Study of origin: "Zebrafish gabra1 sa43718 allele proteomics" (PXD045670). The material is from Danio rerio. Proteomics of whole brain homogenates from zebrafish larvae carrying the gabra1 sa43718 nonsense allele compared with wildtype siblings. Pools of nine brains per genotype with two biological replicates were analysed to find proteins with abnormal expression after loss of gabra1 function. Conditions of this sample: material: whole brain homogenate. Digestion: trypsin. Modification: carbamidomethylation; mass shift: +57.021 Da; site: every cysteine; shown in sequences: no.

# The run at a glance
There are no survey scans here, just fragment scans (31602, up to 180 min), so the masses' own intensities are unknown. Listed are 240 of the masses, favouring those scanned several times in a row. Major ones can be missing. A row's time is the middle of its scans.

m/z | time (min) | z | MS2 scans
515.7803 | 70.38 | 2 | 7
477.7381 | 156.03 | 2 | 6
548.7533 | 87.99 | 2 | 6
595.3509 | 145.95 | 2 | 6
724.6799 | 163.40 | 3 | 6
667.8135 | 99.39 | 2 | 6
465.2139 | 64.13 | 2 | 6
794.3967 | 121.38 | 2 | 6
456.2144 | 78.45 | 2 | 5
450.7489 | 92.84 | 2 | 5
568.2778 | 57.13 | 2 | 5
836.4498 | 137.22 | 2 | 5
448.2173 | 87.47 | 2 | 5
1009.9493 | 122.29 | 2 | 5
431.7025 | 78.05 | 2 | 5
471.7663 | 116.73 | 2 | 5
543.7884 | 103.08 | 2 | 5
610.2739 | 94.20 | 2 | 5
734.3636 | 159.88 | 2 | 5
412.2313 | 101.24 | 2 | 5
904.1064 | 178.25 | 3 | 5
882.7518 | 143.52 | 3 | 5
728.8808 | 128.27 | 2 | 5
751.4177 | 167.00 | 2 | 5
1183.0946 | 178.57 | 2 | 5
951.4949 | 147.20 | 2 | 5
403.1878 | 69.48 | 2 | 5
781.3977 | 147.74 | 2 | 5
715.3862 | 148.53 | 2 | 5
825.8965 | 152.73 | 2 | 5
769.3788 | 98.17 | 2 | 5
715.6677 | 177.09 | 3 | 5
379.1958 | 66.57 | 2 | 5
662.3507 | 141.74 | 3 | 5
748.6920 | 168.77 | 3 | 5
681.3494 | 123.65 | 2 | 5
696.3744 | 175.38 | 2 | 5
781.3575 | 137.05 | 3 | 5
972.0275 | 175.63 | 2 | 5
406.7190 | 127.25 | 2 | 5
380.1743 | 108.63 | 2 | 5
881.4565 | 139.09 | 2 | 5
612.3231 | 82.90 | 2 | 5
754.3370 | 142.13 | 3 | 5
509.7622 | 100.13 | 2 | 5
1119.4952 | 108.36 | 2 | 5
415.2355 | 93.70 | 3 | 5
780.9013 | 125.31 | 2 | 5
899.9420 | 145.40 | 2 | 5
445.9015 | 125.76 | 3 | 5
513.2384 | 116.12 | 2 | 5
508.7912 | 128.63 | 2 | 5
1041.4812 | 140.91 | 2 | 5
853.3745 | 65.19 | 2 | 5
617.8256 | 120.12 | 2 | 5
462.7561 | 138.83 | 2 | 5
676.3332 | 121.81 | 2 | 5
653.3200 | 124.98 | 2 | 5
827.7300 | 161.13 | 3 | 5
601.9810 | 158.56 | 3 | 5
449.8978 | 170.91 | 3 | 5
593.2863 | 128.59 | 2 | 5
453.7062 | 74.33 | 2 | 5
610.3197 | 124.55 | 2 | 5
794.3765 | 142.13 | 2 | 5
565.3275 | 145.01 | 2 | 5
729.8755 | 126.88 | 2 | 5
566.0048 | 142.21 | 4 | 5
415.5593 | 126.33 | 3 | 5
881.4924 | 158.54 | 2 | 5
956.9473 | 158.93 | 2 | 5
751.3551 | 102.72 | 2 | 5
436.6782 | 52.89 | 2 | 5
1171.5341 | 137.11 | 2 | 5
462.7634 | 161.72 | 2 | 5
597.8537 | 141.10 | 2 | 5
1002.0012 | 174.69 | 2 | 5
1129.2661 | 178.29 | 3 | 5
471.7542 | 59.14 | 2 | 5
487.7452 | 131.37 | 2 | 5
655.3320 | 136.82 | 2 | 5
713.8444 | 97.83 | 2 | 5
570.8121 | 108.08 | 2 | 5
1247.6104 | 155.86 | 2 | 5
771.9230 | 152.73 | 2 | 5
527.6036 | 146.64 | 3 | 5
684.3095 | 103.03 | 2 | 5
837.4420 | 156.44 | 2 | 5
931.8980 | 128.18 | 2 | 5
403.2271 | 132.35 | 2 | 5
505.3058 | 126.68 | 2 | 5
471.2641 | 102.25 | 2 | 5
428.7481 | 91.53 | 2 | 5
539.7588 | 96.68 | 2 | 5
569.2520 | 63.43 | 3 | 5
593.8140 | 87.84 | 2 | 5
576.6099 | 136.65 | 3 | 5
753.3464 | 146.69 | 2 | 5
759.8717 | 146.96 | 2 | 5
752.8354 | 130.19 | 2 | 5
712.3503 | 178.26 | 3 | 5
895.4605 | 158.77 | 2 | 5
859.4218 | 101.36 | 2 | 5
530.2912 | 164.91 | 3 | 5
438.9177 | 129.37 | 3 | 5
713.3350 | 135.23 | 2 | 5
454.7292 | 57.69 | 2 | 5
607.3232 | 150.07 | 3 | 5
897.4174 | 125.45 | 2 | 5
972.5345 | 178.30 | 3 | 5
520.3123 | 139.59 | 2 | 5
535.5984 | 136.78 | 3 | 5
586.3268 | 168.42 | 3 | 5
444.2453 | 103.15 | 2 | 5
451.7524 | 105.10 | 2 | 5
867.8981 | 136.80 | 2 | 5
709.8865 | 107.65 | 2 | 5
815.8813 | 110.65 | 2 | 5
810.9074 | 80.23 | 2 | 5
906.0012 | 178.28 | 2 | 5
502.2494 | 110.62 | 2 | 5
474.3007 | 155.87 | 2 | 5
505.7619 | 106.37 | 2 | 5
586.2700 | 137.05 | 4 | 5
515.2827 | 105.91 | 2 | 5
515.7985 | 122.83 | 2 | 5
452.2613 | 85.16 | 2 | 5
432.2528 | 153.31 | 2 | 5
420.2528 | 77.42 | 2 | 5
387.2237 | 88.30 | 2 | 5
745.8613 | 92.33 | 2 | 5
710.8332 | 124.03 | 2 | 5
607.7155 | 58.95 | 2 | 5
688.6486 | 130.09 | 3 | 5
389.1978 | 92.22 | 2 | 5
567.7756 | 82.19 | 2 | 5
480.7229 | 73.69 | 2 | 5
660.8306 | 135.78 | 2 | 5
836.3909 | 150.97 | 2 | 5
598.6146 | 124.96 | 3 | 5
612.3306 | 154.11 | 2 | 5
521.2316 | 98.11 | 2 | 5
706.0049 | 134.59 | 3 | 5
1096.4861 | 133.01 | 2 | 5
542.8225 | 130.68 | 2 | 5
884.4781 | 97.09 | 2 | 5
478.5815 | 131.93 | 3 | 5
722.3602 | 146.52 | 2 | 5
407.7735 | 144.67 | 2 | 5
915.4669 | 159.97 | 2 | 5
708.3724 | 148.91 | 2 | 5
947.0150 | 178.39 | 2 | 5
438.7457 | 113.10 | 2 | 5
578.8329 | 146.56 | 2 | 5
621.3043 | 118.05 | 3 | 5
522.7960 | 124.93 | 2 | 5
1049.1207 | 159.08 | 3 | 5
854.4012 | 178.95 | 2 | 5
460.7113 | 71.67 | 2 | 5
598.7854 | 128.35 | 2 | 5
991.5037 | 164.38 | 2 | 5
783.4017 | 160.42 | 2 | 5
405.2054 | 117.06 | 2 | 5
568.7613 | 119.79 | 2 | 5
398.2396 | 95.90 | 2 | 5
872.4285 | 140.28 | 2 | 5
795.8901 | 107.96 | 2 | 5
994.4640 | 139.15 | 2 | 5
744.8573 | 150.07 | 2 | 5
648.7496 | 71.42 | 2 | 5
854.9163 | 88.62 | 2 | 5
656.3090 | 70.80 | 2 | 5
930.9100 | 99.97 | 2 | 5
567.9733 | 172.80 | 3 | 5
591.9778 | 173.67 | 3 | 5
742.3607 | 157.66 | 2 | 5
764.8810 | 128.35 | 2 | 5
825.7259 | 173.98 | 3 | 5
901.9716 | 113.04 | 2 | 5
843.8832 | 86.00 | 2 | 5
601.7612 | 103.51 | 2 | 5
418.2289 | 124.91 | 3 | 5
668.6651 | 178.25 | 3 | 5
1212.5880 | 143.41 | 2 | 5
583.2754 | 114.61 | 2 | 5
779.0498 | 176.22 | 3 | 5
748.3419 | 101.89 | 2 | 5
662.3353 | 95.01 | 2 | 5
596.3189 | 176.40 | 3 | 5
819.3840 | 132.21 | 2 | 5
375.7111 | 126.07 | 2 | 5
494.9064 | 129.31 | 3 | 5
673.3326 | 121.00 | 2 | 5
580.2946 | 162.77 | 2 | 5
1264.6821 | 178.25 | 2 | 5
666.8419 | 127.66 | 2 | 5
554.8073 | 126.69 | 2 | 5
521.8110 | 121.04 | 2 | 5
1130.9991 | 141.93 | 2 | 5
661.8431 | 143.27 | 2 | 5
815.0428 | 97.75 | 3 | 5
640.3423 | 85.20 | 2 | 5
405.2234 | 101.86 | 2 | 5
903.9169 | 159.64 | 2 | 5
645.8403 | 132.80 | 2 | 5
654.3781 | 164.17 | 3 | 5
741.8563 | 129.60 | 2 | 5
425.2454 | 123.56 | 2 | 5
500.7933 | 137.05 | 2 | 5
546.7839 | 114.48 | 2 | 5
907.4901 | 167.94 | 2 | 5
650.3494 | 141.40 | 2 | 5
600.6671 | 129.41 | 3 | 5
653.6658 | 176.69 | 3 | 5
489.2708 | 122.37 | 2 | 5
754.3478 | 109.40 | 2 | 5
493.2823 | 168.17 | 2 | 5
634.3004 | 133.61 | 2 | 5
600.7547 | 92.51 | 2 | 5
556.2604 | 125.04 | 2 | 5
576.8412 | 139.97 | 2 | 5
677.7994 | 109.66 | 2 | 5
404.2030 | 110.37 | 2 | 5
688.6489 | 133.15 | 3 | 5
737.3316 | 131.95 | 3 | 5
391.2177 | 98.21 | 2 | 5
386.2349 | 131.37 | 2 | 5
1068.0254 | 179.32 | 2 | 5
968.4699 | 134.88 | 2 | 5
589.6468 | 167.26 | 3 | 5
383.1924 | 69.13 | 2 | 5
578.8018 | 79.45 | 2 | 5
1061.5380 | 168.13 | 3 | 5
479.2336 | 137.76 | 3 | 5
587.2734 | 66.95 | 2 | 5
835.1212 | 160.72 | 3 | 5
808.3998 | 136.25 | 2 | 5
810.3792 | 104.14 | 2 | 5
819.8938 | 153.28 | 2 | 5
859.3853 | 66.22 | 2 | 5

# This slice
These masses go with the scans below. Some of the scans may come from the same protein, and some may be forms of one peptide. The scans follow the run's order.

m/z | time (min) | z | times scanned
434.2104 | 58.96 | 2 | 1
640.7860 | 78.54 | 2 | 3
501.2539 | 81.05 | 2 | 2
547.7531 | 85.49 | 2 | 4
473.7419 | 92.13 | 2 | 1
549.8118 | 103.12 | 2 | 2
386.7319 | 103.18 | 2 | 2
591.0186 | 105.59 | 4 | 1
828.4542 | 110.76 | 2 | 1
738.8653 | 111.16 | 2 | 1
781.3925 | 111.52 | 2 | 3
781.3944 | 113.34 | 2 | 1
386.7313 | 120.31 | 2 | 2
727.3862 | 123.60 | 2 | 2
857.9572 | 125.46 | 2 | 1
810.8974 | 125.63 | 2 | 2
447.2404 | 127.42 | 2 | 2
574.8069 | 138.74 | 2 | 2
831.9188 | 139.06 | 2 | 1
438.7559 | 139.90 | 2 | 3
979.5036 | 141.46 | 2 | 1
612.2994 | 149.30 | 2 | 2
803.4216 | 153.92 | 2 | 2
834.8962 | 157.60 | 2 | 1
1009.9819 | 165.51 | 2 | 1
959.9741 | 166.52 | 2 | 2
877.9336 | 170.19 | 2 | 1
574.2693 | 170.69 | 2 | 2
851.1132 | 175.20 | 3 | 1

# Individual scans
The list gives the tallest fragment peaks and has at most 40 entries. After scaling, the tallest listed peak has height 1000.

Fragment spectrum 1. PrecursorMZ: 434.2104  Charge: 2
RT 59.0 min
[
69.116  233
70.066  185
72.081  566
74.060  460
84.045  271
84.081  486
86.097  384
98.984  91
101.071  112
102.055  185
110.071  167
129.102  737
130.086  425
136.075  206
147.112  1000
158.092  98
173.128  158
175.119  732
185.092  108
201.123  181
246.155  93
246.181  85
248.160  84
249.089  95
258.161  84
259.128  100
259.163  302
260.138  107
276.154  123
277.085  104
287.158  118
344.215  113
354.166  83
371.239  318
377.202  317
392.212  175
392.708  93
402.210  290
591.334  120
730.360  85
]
Candidate: M[Oxidation]ETITEK
P(correct): 99%
Labelled peaks: immonium T = 74.060, immonium E-H2O = 84.045, immonium K-NH3 = 84.081, immonium L/I = 86.097, immonium E = 102.055, y(1)-H2O = 129.102, y(1)-NH3 = 130.086, y(1) = 147.112, a(2) = 249.089, y(2)-NH3 = 259.128, y(2) = 276.154, b(2) = 277.085, y(3) = 377.202, precursor-CH4SO²⁺ = 402.210, y(5) = 591.334

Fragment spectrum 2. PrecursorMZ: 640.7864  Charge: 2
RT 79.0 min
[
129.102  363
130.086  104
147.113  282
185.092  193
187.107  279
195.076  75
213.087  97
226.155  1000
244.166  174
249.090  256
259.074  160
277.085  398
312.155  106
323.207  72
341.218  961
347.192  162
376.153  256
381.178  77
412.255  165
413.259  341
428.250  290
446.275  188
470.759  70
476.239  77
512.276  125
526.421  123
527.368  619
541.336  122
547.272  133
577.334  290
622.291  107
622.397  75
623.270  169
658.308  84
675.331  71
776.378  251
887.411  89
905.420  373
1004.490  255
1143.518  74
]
Candidate: M[Oxidation]EVETQAEAEK
P(correct): 99%
Labelled peaks: y(1)-H2O = 129.102, y(1)-NH3 = 130.086, y(1) = 147.113, b(2)-CH4SO = 213.087, a(2) = 249.090, b(2)-H2O = 259.074, b(2) = 277.085, b(3)-CH4SO = 312.155, y(3) = 347.192, b(3) = 376.153, y(4) = 476.239, y(5) = 547.272, y(6)-NH3 = 658.308, y(6) = 675.331, y(7) = 776.378, y(8)-H2O = 887.411, y(8) = 905.420, y(9) = 1004.490

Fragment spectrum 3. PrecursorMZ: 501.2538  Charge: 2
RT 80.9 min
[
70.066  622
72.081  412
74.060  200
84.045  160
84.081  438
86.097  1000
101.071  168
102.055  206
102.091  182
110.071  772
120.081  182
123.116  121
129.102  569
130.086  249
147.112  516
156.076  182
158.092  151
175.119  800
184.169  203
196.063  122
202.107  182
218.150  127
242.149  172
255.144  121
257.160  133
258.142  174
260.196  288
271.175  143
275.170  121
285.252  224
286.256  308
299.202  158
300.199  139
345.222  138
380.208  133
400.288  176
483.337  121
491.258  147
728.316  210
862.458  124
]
Candidate: [Acetyl]-AEREEAVR
P(correct): 99%
Labelled peaks: immonium V = 72.081, immonium E-H2O = 84.045, immonium E = 102.055, y(1)-NH3 = 158.092, y(1) = 175.119, y(2)-NH3 = 257.160, y(3) = 345.222, y(6)²⁺ = 380.208, b(6) = 728.316

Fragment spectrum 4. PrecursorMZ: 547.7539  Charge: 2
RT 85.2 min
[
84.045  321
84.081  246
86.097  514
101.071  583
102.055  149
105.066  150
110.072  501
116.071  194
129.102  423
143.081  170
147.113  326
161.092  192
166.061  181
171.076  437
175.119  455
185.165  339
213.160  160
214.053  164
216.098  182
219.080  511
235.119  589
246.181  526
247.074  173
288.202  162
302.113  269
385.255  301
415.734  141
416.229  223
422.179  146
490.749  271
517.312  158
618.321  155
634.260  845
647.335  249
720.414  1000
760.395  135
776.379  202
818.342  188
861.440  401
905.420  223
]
Candidate: VLTM[Oxidation]PDSCR
P(correct): 75%
Other contenders: STEETEELR as its M+1 isotope (confidence 5%)
The fragments do not clearly separate these candidates.
Labelled peaks for the leading candidate: immonium L/I = 86.097, y(1) = 175.119, a(2) = 185.165, b(2) = 213.160, y(3) = 422.179, y(5) = 634.260, y(7)-CH4SO = 818.342

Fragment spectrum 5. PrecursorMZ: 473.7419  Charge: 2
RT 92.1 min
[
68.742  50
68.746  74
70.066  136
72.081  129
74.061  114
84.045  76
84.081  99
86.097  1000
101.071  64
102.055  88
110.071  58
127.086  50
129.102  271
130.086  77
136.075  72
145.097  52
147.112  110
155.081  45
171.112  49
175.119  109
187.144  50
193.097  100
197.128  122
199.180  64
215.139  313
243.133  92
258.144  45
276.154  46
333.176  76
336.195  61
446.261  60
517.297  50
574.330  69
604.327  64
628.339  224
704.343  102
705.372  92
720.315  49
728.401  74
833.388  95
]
Candidate: IEEELGEK
P(correct): 99%
Labelled peaks: immonium E-H2O = 84.045, immonium K-NH3 = 84.081, immonium L/I = 86.097, immonium E = 102.055, y(1)-H2O = 129.102, y(1)-NH3 = 130.086, y(1) = 147.112, internal LG = 171.112, a(2) = 215.139, b(2) = 243.133, y(2)-H2O = 258.144, y(2) = 276.154, y(3) = 333.176, y(4) = 446.261, y(6) = 704.343, y(7) = 833.388

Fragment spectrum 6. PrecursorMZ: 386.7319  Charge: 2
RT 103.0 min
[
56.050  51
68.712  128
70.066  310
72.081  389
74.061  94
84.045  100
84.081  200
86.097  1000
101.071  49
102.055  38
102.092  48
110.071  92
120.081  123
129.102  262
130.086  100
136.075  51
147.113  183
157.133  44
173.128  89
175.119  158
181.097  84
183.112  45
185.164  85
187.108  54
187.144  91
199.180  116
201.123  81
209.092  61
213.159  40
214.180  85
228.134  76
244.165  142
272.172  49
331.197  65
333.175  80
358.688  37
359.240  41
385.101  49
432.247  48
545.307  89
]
Candidate: VIQTSPK
P(correct): 40%
Other contenders: VLQTSPK (confidence 40%)
Leucine and isoleucine cannot be told apart here.
Labelled peaks for the leading candidate: immonium P = 70.066, immonium V = 72.081, immonium T = 74.061, immonium Q-NH3 = 84.045, immonium K-NH3 = 84.081, immonium L/I = 86.097, immonium Q = 101.071, y(1)-H2O = 129.102, y(1)-NH3 = 130.086, y(1) = 147.113, a(2) = 185.164, b(2) = 213.159, y(2) = 244.165, y(3) = 331.197, y(4) = 432.247

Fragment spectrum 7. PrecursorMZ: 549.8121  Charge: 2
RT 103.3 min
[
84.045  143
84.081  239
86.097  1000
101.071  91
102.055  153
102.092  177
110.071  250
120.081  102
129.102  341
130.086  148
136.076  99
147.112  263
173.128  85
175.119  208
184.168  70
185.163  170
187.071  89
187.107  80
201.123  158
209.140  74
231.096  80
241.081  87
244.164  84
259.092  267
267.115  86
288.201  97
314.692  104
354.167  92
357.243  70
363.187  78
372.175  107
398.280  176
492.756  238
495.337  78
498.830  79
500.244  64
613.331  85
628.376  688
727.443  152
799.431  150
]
Candidate: KENPVVVADK
P(correct): 60%
Other contenders: EEIVPLRKD (confidence 10%)
The fragments do not clearly separate these candidates.
Labelled peaks for the leading candidate: immonium E-H2O = 84.045, immonium K-NH3 = 84.081, immonium E = 102.055, y(1)-H2O = 129.102, y(1)-NH3 = 130.086, y(1) = 147.112, y(7) = 727.443

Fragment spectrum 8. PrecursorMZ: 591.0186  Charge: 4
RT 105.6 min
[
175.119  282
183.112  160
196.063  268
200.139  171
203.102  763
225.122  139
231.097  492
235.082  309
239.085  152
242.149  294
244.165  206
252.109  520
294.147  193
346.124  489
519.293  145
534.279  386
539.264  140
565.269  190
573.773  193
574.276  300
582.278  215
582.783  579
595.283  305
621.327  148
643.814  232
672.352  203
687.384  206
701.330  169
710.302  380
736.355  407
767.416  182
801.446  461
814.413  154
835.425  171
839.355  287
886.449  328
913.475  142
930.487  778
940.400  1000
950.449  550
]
Candidate: GGQVNLDM[Oxidation]EDHRDEDFSKPR
P(correct): 60%
Labelled peaks: y(1) = 175.119, y(10)²⁺ = 643.814, y(11)²⁺ = 701.330, y(13)²⁺ = 839.355
Another precursor seems to contribute: TEDVDVEVM[Oxidation]K, 2+, precursor 590.77. Ions: b(2) = 231.097, y(2) = 294.147, b(3) = 346.124, y(5) = 621.327, y(6) = 736.355, y(7) = 835.425, y(8) = 950.449

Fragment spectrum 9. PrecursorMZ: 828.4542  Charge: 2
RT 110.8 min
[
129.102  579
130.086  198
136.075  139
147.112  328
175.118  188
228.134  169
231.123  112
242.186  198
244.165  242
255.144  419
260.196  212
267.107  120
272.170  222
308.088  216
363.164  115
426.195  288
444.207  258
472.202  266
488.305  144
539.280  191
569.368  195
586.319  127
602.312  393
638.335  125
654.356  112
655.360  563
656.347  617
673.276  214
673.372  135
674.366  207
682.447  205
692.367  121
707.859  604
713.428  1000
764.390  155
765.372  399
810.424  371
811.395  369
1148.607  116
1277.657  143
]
Candidate: LKHEDTNLASSSIIK
P(correct): 90%
Labelled peaks: y(1)-H2O = 129.102, y(1)-NH3 = 130.086, y(1) = 147.112, b(2) = 242.186, y(2) = 260.196, y(13)²⁺ = 707.859, y(11) = 1148.607, y(12) = 1277.657

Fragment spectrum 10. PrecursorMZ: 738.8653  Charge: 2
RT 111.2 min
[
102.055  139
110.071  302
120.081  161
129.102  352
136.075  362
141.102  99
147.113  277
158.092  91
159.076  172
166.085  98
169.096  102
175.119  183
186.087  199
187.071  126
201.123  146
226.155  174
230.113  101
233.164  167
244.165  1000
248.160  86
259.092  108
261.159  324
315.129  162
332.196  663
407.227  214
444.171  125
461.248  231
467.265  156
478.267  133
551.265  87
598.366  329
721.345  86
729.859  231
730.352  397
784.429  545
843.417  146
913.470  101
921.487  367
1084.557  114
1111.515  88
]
Candidate: QTYYHGEPINVR
P(correct): 99%
Labelled peaks: immonium E = 102.055, immonium H = 110.071, immonium Y = 136.075, y(1)-NH3 = 158.092, y(1) = 175.119, b(2) = 230.113, y(8)²⁺ = 461.248, y(5) = 598.366, precursor-H2O²⁺ = 729.859, precursor-NH3²⁺ = 730.352, y(7) = 784.429, y(8) = 921.487, y(9) = 1084.557

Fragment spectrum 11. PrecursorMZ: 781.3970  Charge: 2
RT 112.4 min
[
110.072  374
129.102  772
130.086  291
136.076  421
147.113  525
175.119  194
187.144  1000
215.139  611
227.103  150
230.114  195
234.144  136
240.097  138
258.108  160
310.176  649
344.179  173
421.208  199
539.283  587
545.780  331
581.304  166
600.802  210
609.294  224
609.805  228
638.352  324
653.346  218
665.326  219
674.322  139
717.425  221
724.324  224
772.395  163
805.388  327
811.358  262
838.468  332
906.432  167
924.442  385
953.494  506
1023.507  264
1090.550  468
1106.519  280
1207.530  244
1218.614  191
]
Candidate: TLEQHDSIVTQYK
P(correct): 99%
Labelled peaks: immonium H = 110.072, y(1)-H2O = 129.102, y(1)-NH3 = 130.086, immonium Y = 136.076, y(1) = 147.113, a(2) = 187.144, b(2) = 215.139, internal TQ = 230.114, internal EQ-H2O = 240.097, internal EQ = 258.108, y(2) = 310.176, b(3) = 344.179, y(3)-NH3 = 421.208, y(4) = 539.283, y(9)²⁺ = 545.780, a(5) = 581.304, y(10)-H2O²⁺ = 600.802, b(5) = 609.294, y(10)²⁺ = 609.805, y(5) = 638.352, y(11)-H2O²⁺ = 665.326, y(11)²⁺ = 674.322, b(6) = 724.324, precursor-H2O²⁺ = 772.395, b(7) = 811.358, y(7) = 838.468, b(8)-H2O = 906.432, b(8) = 924.442, y(8) = 953.494, b(9) = 1023.507, y(9) = 1090.550, y(10) = 1218.614

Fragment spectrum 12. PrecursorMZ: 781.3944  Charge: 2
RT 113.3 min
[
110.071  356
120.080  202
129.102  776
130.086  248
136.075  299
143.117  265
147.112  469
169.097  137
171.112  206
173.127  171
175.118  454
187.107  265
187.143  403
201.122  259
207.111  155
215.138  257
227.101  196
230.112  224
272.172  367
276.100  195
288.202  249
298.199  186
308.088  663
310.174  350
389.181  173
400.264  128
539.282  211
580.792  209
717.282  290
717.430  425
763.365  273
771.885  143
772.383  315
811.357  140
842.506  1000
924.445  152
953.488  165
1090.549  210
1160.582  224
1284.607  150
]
Same precursor as scan 11. The peaks in common include that scan's b(2), b(7), b(8), y(1), y(2), y(4), y(8) and y(9).
Candidate: TLEQHDSIVTQYK
P(correct): 99%
Labelled peaks: immonium H = 110.071, y(1)-H2O = 129.102, y(1)-NH3 = 130.086, immonium Y = 136.075, y(1) = 147.112, a(2) = 187.143, b(2) = 215.138, y(2) = 310.174, y(4) = 539.282, precursor-H2O²⁺ = 772.383, b(7) = 811.357, b(8) = 924.445, y(8) = 953.488, y(9) = 1090.549

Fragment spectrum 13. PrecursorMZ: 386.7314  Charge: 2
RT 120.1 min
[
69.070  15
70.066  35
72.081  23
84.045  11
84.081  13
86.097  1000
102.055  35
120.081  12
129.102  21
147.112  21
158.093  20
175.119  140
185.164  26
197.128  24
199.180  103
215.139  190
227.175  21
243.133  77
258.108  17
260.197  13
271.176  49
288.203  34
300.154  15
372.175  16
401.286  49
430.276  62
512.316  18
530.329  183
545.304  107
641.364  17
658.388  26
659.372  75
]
Candidate: LEGIVNK
P(correct): 60%
Other contenders: IENGVLK (confidence 5%); LEQLAAK (confidence 5%); LEAAQIK (confidence 5%)
The fragments do not clearly separate these candidates.
Labelled peaks for the leading candidate: immonium V = 72.081, immonium E-H2O = 84.045, immonium K-NH3 = 84.081, immonium L/I = 86.097, immonium E = 102.055, y(1)-H2O = 129.102, y(1) = 147.112, a(2) = 215.139, b(2) = 243.133, b(3) = 300.154, y(5) = 530.329, y(6)-H2O = 641.364, y(6) = 659.372

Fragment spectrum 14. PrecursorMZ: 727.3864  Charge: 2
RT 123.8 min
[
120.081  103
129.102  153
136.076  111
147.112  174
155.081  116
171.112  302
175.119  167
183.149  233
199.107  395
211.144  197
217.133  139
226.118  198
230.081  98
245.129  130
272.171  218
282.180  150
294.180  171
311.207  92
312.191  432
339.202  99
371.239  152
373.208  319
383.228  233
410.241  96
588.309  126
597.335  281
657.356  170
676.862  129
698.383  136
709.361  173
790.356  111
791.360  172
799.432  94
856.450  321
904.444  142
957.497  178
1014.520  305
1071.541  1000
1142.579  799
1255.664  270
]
Candidate: TPLAGGTGTTPEVPR
P(correct): 99%
Labelled peaks: a(2) = 171.112, y(1) = 175.119, internal PL-CO = 183.149, b(2) = 199.107, internal PL = 211.144, y(2) = 272.171, internal PLA = 282.180, b(3)-H2O = 294.180, b(3) = 312.191, internal PLAG = 339.202, y(3) = 371.239, b(4) = 383.228, y(5) = 597.335, y(14)²⁺ = 676.862, y(6) = 698.383, y(7) = 799.432, y(8) = 856.450, y(9) = 957.497, y(10) = 1014.520, y(11) = 1071.541, y(12) = 1142.579, y(13) = 1255.664

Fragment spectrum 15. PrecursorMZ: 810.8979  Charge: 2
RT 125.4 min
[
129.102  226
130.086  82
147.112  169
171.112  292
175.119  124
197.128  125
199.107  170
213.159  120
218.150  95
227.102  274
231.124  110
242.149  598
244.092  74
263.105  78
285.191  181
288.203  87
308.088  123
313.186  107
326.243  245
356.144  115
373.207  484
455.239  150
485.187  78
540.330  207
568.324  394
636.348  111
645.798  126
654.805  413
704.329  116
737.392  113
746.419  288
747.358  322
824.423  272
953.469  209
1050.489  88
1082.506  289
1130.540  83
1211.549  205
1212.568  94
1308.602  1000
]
Candidate: LGAAPEEESTYVAGAR
P(correct): 99%
Labelled peaks: b(2) = 171.112, y(1) = 175.119, internal PE-CO = 199.107, internal PE = 227.102, b(3) = 242.149, a(4) = 285.191, b(4) = 313.186, internal PEE = 356.144, internal PEEE = 485.187, y(6) = 636.348, y(12)-H2O²⁺ = 645.798, y(12)²⁺ = 654.805, y(7) = 737.392, y(8) = 824.423, y(9) = 953.469, y(10) = 1082.506, y(11) = 1211.549, y(12) = 1308.602

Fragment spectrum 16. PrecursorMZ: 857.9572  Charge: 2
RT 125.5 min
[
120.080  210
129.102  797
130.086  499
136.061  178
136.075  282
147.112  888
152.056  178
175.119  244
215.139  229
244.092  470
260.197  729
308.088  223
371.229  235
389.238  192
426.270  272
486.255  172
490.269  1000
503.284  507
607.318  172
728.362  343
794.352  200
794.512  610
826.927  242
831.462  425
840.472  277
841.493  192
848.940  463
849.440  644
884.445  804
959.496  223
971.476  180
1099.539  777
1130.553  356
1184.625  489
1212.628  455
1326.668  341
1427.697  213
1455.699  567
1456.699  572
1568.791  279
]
Candidate: ELIREQDSQINELK
P(correct): 90%
Labelled peaks: y(1)-H2O = 129.102, y(1)-NH3 = 130.086, y(1) = 147.112, a(2) = 215.139, internal QD = 244.092, y(2) = 260.197, y(3)-H2O = 371.229, y(3) = 389.238, y(4)-NH3 = 486.255, y(4) = 503.284, b(12)²⁺ = 728.362, y(7) = 831.462, precursor-H2O²⁺ = 848.940, precursor-NH3²⁺ = 849.440, b(7) = 884.445, b(8) = 971.476, b(9) = 1099.539, a(10) = 1184.625, b(10) = 1212.628, b(11) = 1326.668, b(12) = 1455.699, b(12) isotope = 1456.699, b(13) = 1568.791

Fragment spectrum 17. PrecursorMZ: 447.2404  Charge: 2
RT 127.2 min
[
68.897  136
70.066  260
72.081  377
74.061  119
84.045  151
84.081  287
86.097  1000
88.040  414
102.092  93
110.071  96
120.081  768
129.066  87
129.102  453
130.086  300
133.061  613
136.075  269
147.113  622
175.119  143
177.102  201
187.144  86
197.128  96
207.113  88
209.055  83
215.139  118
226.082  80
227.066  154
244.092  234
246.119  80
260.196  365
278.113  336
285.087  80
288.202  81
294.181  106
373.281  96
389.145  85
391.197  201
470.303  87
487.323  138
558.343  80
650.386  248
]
Candidate: DQYNILK
P(correct): 99%
Labelled peaks: immonium Q-NH3 = 84.045, immonium K-NH3 = 84.081, immonium L/I = 86.097, a(1) = 88.040, y(1)-H2O = 129.102, y(1)-NH3 = 130.086, immonium Y = 136.075, y(1) = 147.113, b(2)-H2O = 226.082, b(2)-NH3 = 227.066, b(2) = 244.092, y(2) = 260.196, internal YN = 278.113, y(3) = 373.281, b(3)-H2O = 389.145, internal YNI = 391.197, y(4) = 487.323, y(5) = 650.386

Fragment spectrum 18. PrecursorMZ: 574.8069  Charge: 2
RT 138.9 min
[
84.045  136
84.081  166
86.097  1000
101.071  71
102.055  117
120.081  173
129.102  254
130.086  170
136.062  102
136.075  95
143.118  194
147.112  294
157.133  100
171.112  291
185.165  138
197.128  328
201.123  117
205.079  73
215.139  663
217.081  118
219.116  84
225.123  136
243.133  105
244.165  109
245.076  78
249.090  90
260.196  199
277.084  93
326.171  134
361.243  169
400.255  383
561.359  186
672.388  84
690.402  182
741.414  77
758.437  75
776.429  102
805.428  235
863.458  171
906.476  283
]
Candidate: ELTDESLTLK
P(correct): 99%
Labelled peaks: immonium E-H2O = 84.045, immonium K-NH3 = 84.081, immonium L/I = 86.097, a(1) = 102.055, y(1)-H2O = 129.102, y(1)-NH3 = 130.086, y(1) = 147.112, internal SL = 201.123, a(2) = 215.139, internal TD = 217.081, b(2)-H2O = 225.123, b(2) = 243.133, internal DE = 245.076, y(2) = 260.196, b(3)-H2O = 326.171, y(3) = 361.243, y(5) = 561.359, y(6)-H2O = 672.388, y(6) = 690.402, y(7) = 805.428, y(8) = 906.476

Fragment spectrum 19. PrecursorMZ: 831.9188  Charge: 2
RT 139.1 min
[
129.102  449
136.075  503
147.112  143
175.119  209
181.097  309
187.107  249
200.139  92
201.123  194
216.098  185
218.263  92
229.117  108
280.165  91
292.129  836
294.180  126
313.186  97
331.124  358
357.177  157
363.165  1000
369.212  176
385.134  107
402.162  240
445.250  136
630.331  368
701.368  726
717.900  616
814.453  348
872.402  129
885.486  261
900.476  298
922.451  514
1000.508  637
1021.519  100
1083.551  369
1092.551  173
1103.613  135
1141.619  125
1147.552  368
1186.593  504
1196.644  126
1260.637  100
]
Candidate: GSEPTVAVPAEESVYK
P(correct): 90%
Labelled peaks: y(1)-H2O = 129.102, immonium Y = 136.075, y(1) = 147.112, y(8) = 922.451, y(9) = 1021.519, y(10) = 1092.551

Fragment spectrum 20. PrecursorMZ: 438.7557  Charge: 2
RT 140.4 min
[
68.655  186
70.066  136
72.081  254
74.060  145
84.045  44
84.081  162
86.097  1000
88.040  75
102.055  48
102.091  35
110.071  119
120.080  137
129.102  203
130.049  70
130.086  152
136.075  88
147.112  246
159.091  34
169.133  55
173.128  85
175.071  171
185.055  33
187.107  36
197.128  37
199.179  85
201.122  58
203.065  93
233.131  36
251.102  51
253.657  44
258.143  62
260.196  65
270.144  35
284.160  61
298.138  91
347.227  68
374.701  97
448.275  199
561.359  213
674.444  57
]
Candidate: DSLITSLK
P(correct): 99%
Labelled peaks: immonium T = 74.060, immonium K-NH3 = 84.081, immonium L/I = 86.097, a(1) = 88.040, y(1)-H2O = 129.102, y(1)-NH3 = 130.086, y(1) = 147.112, internal SL-CO = 173.128, a(2) = 175.071, b(2)-H2O = 185.055, internal SL = 201.122, b(2) = 203.065, y(2) = 260.196, b(3)-H2O = 298.138, y(3) = 347.227, y(4) = 448.275, y(5) = 561.359, y(6) = 674.444

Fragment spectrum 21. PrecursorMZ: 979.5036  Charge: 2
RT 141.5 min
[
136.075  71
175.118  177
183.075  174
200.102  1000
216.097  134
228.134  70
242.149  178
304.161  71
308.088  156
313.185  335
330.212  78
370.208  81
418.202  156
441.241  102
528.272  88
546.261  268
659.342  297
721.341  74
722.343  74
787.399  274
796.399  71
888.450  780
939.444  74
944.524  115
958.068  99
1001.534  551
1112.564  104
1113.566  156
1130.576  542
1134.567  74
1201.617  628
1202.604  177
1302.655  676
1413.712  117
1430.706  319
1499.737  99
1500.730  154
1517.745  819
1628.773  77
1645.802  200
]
Candidate: AQLQSQTAEITQLQNER
P(correct): 99%
Labelled peaks: y(1) = 175.118, b(2)-NH3 = 183.075, b(2) = 200.102, internal QS = 216.097, internal QL = 242.149, y(2) = 304.161, b(3) = 313.185, internal QLQ = 370.208, y(3) = 418.202, b(4) = 441.241, b(5) = 528.272, y(4) = 546.261, y(5) = 659.342, y(6) = 787.399, y(7) = 888.450, b(9)-H2O = 939.444, y(8) = 1001.534, y(9)-H2O = 1112.564, y(9) = 1130.576, y(10) = 1201.617, y(11) = 1302.655, y(12) = 1430.706, y(13)-H2O = 1499.737, y(13)-NH3 = 1500.730, y(13) = 1517.745, y(14)-NH3 = 1628.773, y(14) = 1645.802

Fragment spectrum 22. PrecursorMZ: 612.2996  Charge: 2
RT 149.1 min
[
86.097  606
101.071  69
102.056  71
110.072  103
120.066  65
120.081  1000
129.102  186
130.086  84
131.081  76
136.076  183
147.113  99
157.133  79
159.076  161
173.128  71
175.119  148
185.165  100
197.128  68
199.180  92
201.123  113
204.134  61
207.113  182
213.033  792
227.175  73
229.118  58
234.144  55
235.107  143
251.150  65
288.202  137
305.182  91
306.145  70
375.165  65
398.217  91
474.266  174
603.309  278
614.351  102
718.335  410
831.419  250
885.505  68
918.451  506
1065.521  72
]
Candidate: TGFSLDEGELR
P(correct): 99%
Labelled peaks: immonium L/I = 86.097, immonium E = 102.056, immonium F = 120.081, a(2) = 131.081, b(2) = 159.076, internal SL-CO = 173.128, y(1) = 175.119, internal SL = 201.123, internal FS-CO = 207.113, internal LD = 229.118, internal FS = 235.107, y(2) = 288.202, b(3) = 306.145, b(4)-H2O = 375.165, y(4) = 474.266, y(5) = 603.309, y(6) = 718.335, y(7) = 831.419, y(8) = 918.451, y(9) = 1065.521

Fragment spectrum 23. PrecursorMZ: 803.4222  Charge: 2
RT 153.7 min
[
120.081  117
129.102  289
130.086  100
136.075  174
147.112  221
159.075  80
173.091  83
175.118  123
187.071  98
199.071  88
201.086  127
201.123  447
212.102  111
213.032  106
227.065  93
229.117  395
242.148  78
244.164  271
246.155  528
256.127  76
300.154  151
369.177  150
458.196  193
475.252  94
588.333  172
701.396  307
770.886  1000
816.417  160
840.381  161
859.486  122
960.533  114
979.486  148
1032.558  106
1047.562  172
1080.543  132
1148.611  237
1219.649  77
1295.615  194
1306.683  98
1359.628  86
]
Candidate: DLASATSTSAILQAEK
P(correct): 99%
Labelled peaks: y(1)-H2O = 129.102, y(1)-NH3 = 130.086, y(1) = 147.112, a(2) = 201.123, b(2) = 229.117, b(3) = 300.154, b(4)-H2O = 369.177, y(4) = 475.252, y(5) = 588.333, y(8) = 859.486, y(9) = 960.533, y(10) = 1047.562, y(11) = 1148.611, y(12) = 1219.649, y(13) = 1306.683

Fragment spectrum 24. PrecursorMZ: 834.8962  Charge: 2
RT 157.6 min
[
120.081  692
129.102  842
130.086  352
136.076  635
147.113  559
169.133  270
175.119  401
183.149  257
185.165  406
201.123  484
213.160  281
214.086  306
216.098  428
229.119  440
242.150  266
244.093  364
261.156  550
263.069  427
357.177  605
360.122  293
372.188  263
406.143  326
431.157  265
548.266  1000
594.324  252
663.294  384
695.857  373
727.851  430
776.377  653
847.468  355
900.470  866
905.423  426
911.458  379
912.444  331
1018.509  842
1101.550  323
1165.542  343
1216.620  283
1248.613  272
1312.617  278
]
Candidate: IDQFM[Oxidation]LELDGTENK
P(correct): 99%
Labelled peaks: immonium F = 120.081, y(1)-H2O = 129.102, y(1)-NH3 = 130.086, y(1) = 147.113, a(2) = 201.123, internal DQ-CO = 216.098, b(2) = 229.119, internal DQ = 244.093, y(2) = 261.156, b(3) = 357.177, y(3)-H2O = 372.188, y(5) = 548.266, y(6) = 663.294, y(7) = 776.377, y(8) = 905.423, y(9) = 1018.509, y(10)-CH4SO = 1101.550, y(10) = 1165.542, y(11)-CH4SO = 1248.613, y(11) = 1312.617

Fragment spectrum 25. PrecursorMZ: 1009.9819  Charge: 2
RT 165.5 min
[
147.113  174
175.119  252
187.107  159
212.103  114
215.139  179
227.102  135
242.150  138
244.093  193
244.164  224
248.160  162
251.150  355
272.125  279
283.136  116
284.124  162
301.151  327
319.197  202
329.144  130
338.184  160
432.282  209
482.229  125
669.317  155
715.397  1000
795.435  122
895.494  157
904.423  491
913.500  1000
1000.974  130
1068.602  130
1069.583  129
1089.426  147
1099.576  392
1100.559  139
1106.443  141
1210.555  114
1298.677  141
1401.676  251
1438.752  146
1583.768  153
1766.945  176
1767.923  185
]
Candidate: VGDFGDTNNWPTPGEIATK
P(correct): 90%
Labelled peaks: y(1) = 147.113, y(2) = 248.160, b(3) = 272.125, internal PGE = 284.124, y(3) = 319.197, y(4) = 432.282, y(7) = 715.397, y(9)-H2O = 895.494, y(9) = 913.500, precursor-H2O²⁺ = 1000.974, b(10)-NH3 = 1089.426, y(10) = 1099.576, b(10) = 1106.443

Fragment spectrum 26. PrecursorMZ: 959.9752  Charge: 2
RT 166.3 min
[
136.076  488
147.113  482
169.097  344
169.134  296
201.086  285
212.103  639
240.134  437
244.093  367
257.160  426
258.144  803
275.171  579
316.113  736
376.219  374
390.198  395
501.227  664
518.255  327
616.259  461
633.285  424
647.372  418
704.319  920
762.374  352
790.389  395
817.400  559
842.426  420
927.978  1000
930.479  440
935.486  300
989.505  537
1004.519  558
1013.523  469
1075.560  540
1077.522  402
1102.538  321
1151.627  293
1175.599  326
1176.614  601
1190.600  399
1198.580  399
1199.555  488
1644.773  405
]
Candidate: KEQDDLLM[Oxidation]LLADQDQK
P(correct): 99%
Labelled peaks: y(1) = 147.113, b(2)-H2O = 240.134, internal QD = 244.093, y(2)-H2O = 257.160, b(2) = 258.144, y(2) = 275.171, y(3) = 390.198, b(4) = 501.227, y(4) = 518.255, b(5) = 616.259, y(5) = 633.285, y(6) = 704.319, y(7) = 817.400, b(7) = 842.426, precursor-CH4SO²⁺ = 927.978, y(8) = 930.479, y(9)-CH4SO = 1013.523, y(9) = 1077.522, b(9) = 1102.538, b(10)-CH4SO = 1151.627, y(10) = 1190.600, b(10)-NH3 = 1198.580, b(14) = 1644.773

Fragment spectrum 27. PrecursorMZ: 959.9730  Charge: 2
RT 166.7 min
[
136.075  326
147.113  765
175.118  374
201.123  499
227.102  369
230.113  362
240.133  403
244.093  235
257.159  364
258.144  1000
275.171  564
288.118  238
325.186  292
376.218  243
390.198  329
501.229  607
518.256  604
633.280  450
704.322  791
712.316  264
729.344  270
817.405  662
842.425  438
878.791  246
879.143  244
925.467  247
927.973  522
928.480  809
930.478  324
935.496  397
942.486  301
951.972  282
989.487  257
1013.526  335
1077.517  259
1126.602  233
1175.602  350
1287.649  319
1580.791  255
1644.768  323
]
Same precursor as scan 26 and at about the same time. Shared peaks include that scan's y(2), y(3), y(4), y(5), y(6), y(7), y(8) and y(9).
Candidate: KEQDDLLM[Oxidation]LLADQDQK
P(correct): 99%
Labelled peaks: y(1) = 147.113, b(2)-H2O = 240.133, internal QD = 244.093, y(2)-H2O = 257.159, b(2) = 258.144, y(2) = 275.171, y(3) = 390.198, b(4) = 501.229, y(4) = 518.256, y(5) = 633.280, y(6) = 704.322, b(6)-NH3 = 712.316, b(6) = 729.344, y(7) = 817.405, b(7) = 842.425, b(8)-CH4SO = 925.467, precursor-CH4SO²⁺ = 927.973, precursor-CH4SO²⁺ isotope = 928.480, y(8) = 930.478, y(9)-CH4SO = 1013.526, y(9) = 1077.517, y(10)-CH4SO = 1126.602, b(14) = 1644.768

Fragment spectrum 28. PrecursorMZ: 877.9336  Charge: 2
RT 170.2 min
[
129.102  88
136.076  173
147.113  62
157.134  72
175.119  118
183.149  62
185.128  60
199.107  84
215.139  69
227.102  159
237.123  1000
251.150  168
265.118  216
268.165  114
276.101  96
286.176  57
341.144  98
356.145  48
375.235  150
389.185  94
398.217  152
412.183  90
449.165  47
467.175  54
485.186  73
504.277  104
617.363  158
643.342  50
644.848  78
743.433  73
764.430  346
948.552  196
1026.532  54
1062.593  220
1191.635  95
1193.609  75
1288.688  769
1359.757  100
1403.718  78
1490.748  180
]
Candidate: TYSDPENALFLESIR
P(correct): 99%
Labelled peaks: immonium Y = 136.076, internal AL-CO = 157.134, y(1) = 175.119, internal AL = 185.128, internal PE-CO = 199.107, internal PE = 227.102, a(2) = 237.123, b(2) = 265.118, internal PEN = 341.144, y(3) = 375.235, internal PENA = 412.183, b(4)-H2O = 449.165, b(4) = 467.175, y(4) = 504.277, y(5) = 617.363, y(11)²⁺ = 644.848, y(6) = 764.430, y(8) = 948.552, y(9) = 1062.593, y(10) = 1191.635, y(11) = 1288.688, y(12) = 1403.718, y(13) = 1490.748

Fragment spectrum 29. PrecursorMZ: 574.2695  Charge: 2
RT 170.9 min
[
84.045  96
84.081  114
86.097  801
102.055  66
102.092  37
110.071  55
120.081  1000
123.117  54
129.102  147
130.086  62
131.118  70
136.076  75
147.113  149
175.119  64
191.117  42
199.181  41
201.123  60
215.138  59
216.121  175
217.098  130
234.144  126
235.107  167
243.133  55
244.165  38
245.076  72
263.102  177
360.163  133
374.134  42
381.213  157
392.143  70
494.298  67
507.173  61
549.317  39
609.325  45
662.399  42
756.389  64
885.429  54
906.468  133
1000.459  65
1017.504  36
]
Candidate: FDEFDIFSK
P(correct): 99%
Labelled peaks: immonium E-H2O = 84.045, immonium K-NH3 = 84.081, immonium L/I = 86.097, immonium E = 102.055, immonium F = 120.081, y(1)-H2O = 129.102, y(1)-NH3 = 130.086, y(1) = 147.113, y(2) = 234.144, a(2) = 235.107, internal DE = 245.076, b(2) = 263.102, b(3)-H2O = 374.134, y(3) = 381.213, b(3) = 392.143, y(4) = 494.298, internal DEFD = 507.173, y(5) = 609.325, y(6) = 756.389, y(7) = 885.429, y(8) = 1000.459

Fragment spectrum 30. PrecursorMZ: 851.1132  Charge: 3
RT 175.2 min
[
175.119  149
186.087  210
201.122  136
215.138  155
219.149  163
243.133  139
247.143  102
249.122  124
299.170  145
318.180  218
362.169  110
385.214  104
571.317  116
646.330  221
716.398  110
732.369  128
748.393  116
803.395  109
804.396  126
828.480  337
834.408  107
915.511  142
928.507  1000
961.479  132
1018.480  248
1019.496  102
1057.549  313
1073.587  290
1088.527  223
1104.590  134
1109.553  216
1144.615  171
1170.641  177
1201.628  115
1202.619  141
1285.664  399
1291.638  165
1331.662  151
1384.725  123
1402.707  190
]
Candidate: LLPPQTSGLNPAAPPFFPSFAEPR
P(correct): 60%
Labelled peaks: y(1) = 175.119, y(11)²⁺ = 646.330, y(7) = 803.395, y(11) = 1291.638
Another precursor seems to contribute: AVFVDLEPTVIDEVR, 2+, precursor 851.46. Ions: b(3) = 318.180, y(8) = 928.507, y(9) = 1057.549, y(10) = 1170.641, y(11) = 1285.664, y(12) = 1384.725

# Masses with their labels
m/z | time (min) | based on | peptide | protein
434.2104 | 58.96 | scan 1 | M[Oxidation]ETITEK | Uncharacterized protein isoform X1 (A0AC58ISR3)
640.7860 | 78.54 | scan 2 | M[Oxidation]EVETQAEAEK | psmd1
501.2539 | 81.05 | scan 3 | [Acetyl]-AEREEAVR | nsfl1c
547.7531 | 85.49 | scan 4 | VLTM[Oxidation]PDSCR (uncertain) | psmd1, if the peptide is right
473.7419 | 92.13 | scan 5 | IEEELGEK | eno1b
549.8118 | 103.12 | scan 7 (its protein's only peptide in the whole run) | KENPVVVADK (uncertain) | zfand5a, if the peptide is right (rests on one peptide)
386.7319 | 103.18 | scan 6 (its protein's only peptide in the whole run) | VIQTSPK (only a guess) | znf576.1, if the peptide is right (rests on one peptide)
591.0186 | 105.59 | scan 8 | GGQVNLDM[Oxidation]EDHRDEDFSKPR (uncertain) | nsfl1c, if the peptide is right
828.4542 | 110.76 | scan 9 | LKHEDTNLASSSIIK | saga
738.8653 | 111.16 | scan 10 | QTYYHGEPINVR | saga
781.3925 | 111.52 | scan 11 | TLEQHDSIVTQYK | uso1
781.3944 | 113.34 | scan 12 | TLEQHDSIVTQYK | uso1
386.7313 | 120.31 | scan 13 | LEGIVNK (uncertain) | psmd1, if the peptide is right
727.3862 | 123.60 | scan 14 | TPLAGGTGTTPEVPR | Uncharacterized protein isoform X1 (A0AC58ISR3)
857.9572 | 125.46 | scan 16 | ELIREQDSQINELK | uso1
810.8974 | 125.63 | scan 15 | LGAAPEEESTYVAGAR | nsfl1c
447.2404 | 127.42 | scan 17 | DQYNILK | uso1
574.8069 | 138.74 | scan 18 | ELTDESLTLK | nsfl1c
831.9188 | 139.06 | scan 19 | GSEPTVAVPAEESVYK | uso1
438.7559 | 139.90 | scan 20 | DSLITSLK | uso1
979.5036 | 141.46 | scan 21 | AQLQSQTAEITQLQNER | uso1
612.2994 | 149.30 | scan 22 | TGFSLDEGELR | nsfl1c
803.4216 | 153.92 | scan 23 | DLASATSTSAILQAEK | uso1
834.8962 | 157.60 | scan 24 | IDQFM[Oxidation]LELDGTENK | eno1b
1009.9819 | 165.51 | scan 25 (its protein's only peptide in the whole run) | VGDFGDTNNWPTPGEIATK | larp1 (rests on one peptide)
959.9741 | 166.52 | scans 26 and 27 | KEQDDLLM[Oxidation]LLADQDQK | uso1
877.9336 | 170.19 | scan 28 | TYSDPENALFLESIR | nsfl1c
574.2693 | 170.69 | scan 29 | FDEFDIFSK | Uncharacterized protein isoform X1 (A0AC58ISR3)
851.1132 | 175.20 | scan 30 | LLPPQTSGLNPAAPPFFPSFAEPR (uncertain) | Uncharacterized protein isoform X1 (A0AC58ISR3), if the peptide is right

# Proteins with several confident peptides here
- Scans 1, 14 and 29: 3 peptides of Uncharacterized protein isoform X1 (LOC100001114, A0AC58ISR3). These scans cover residues 590-598, 605-611 and 963-977 of its 1237 residues. Scan 30 may belong here too.
- Scans 3, 15, 18, 22 and 28: 5 peptides of NSFL1 cofactor p47 (nsfl1c, A0A8M3AV68). These scans cover residues 2-9, 156-171, 189-214 and 348-357 of its 371 residues. Scan 8 may belong here too.
- Scans 5 and 24: 2 peptides of phosphopyruvate hydratase (eno1b, Q6PC89). These scans cover residues 90-103 and 413-420 of its 433 residues.
- Scans 9 and 10: 2 peptides of S-arrestin (saga, Q6NUV2). These scans cover residues 207-218 and 294-308 of its 392 residues.
- Scans 11, 12, 16, 17, 19, 20, 21, 23, 26 and 27: 8 peptides of General vesicular transport factor p115 (uso1, Q7ZW40). These scans cover residues 653-679, 708-714, 766-773, 799-815, 821-836, 873-888 and 900-915 of its 956 residues.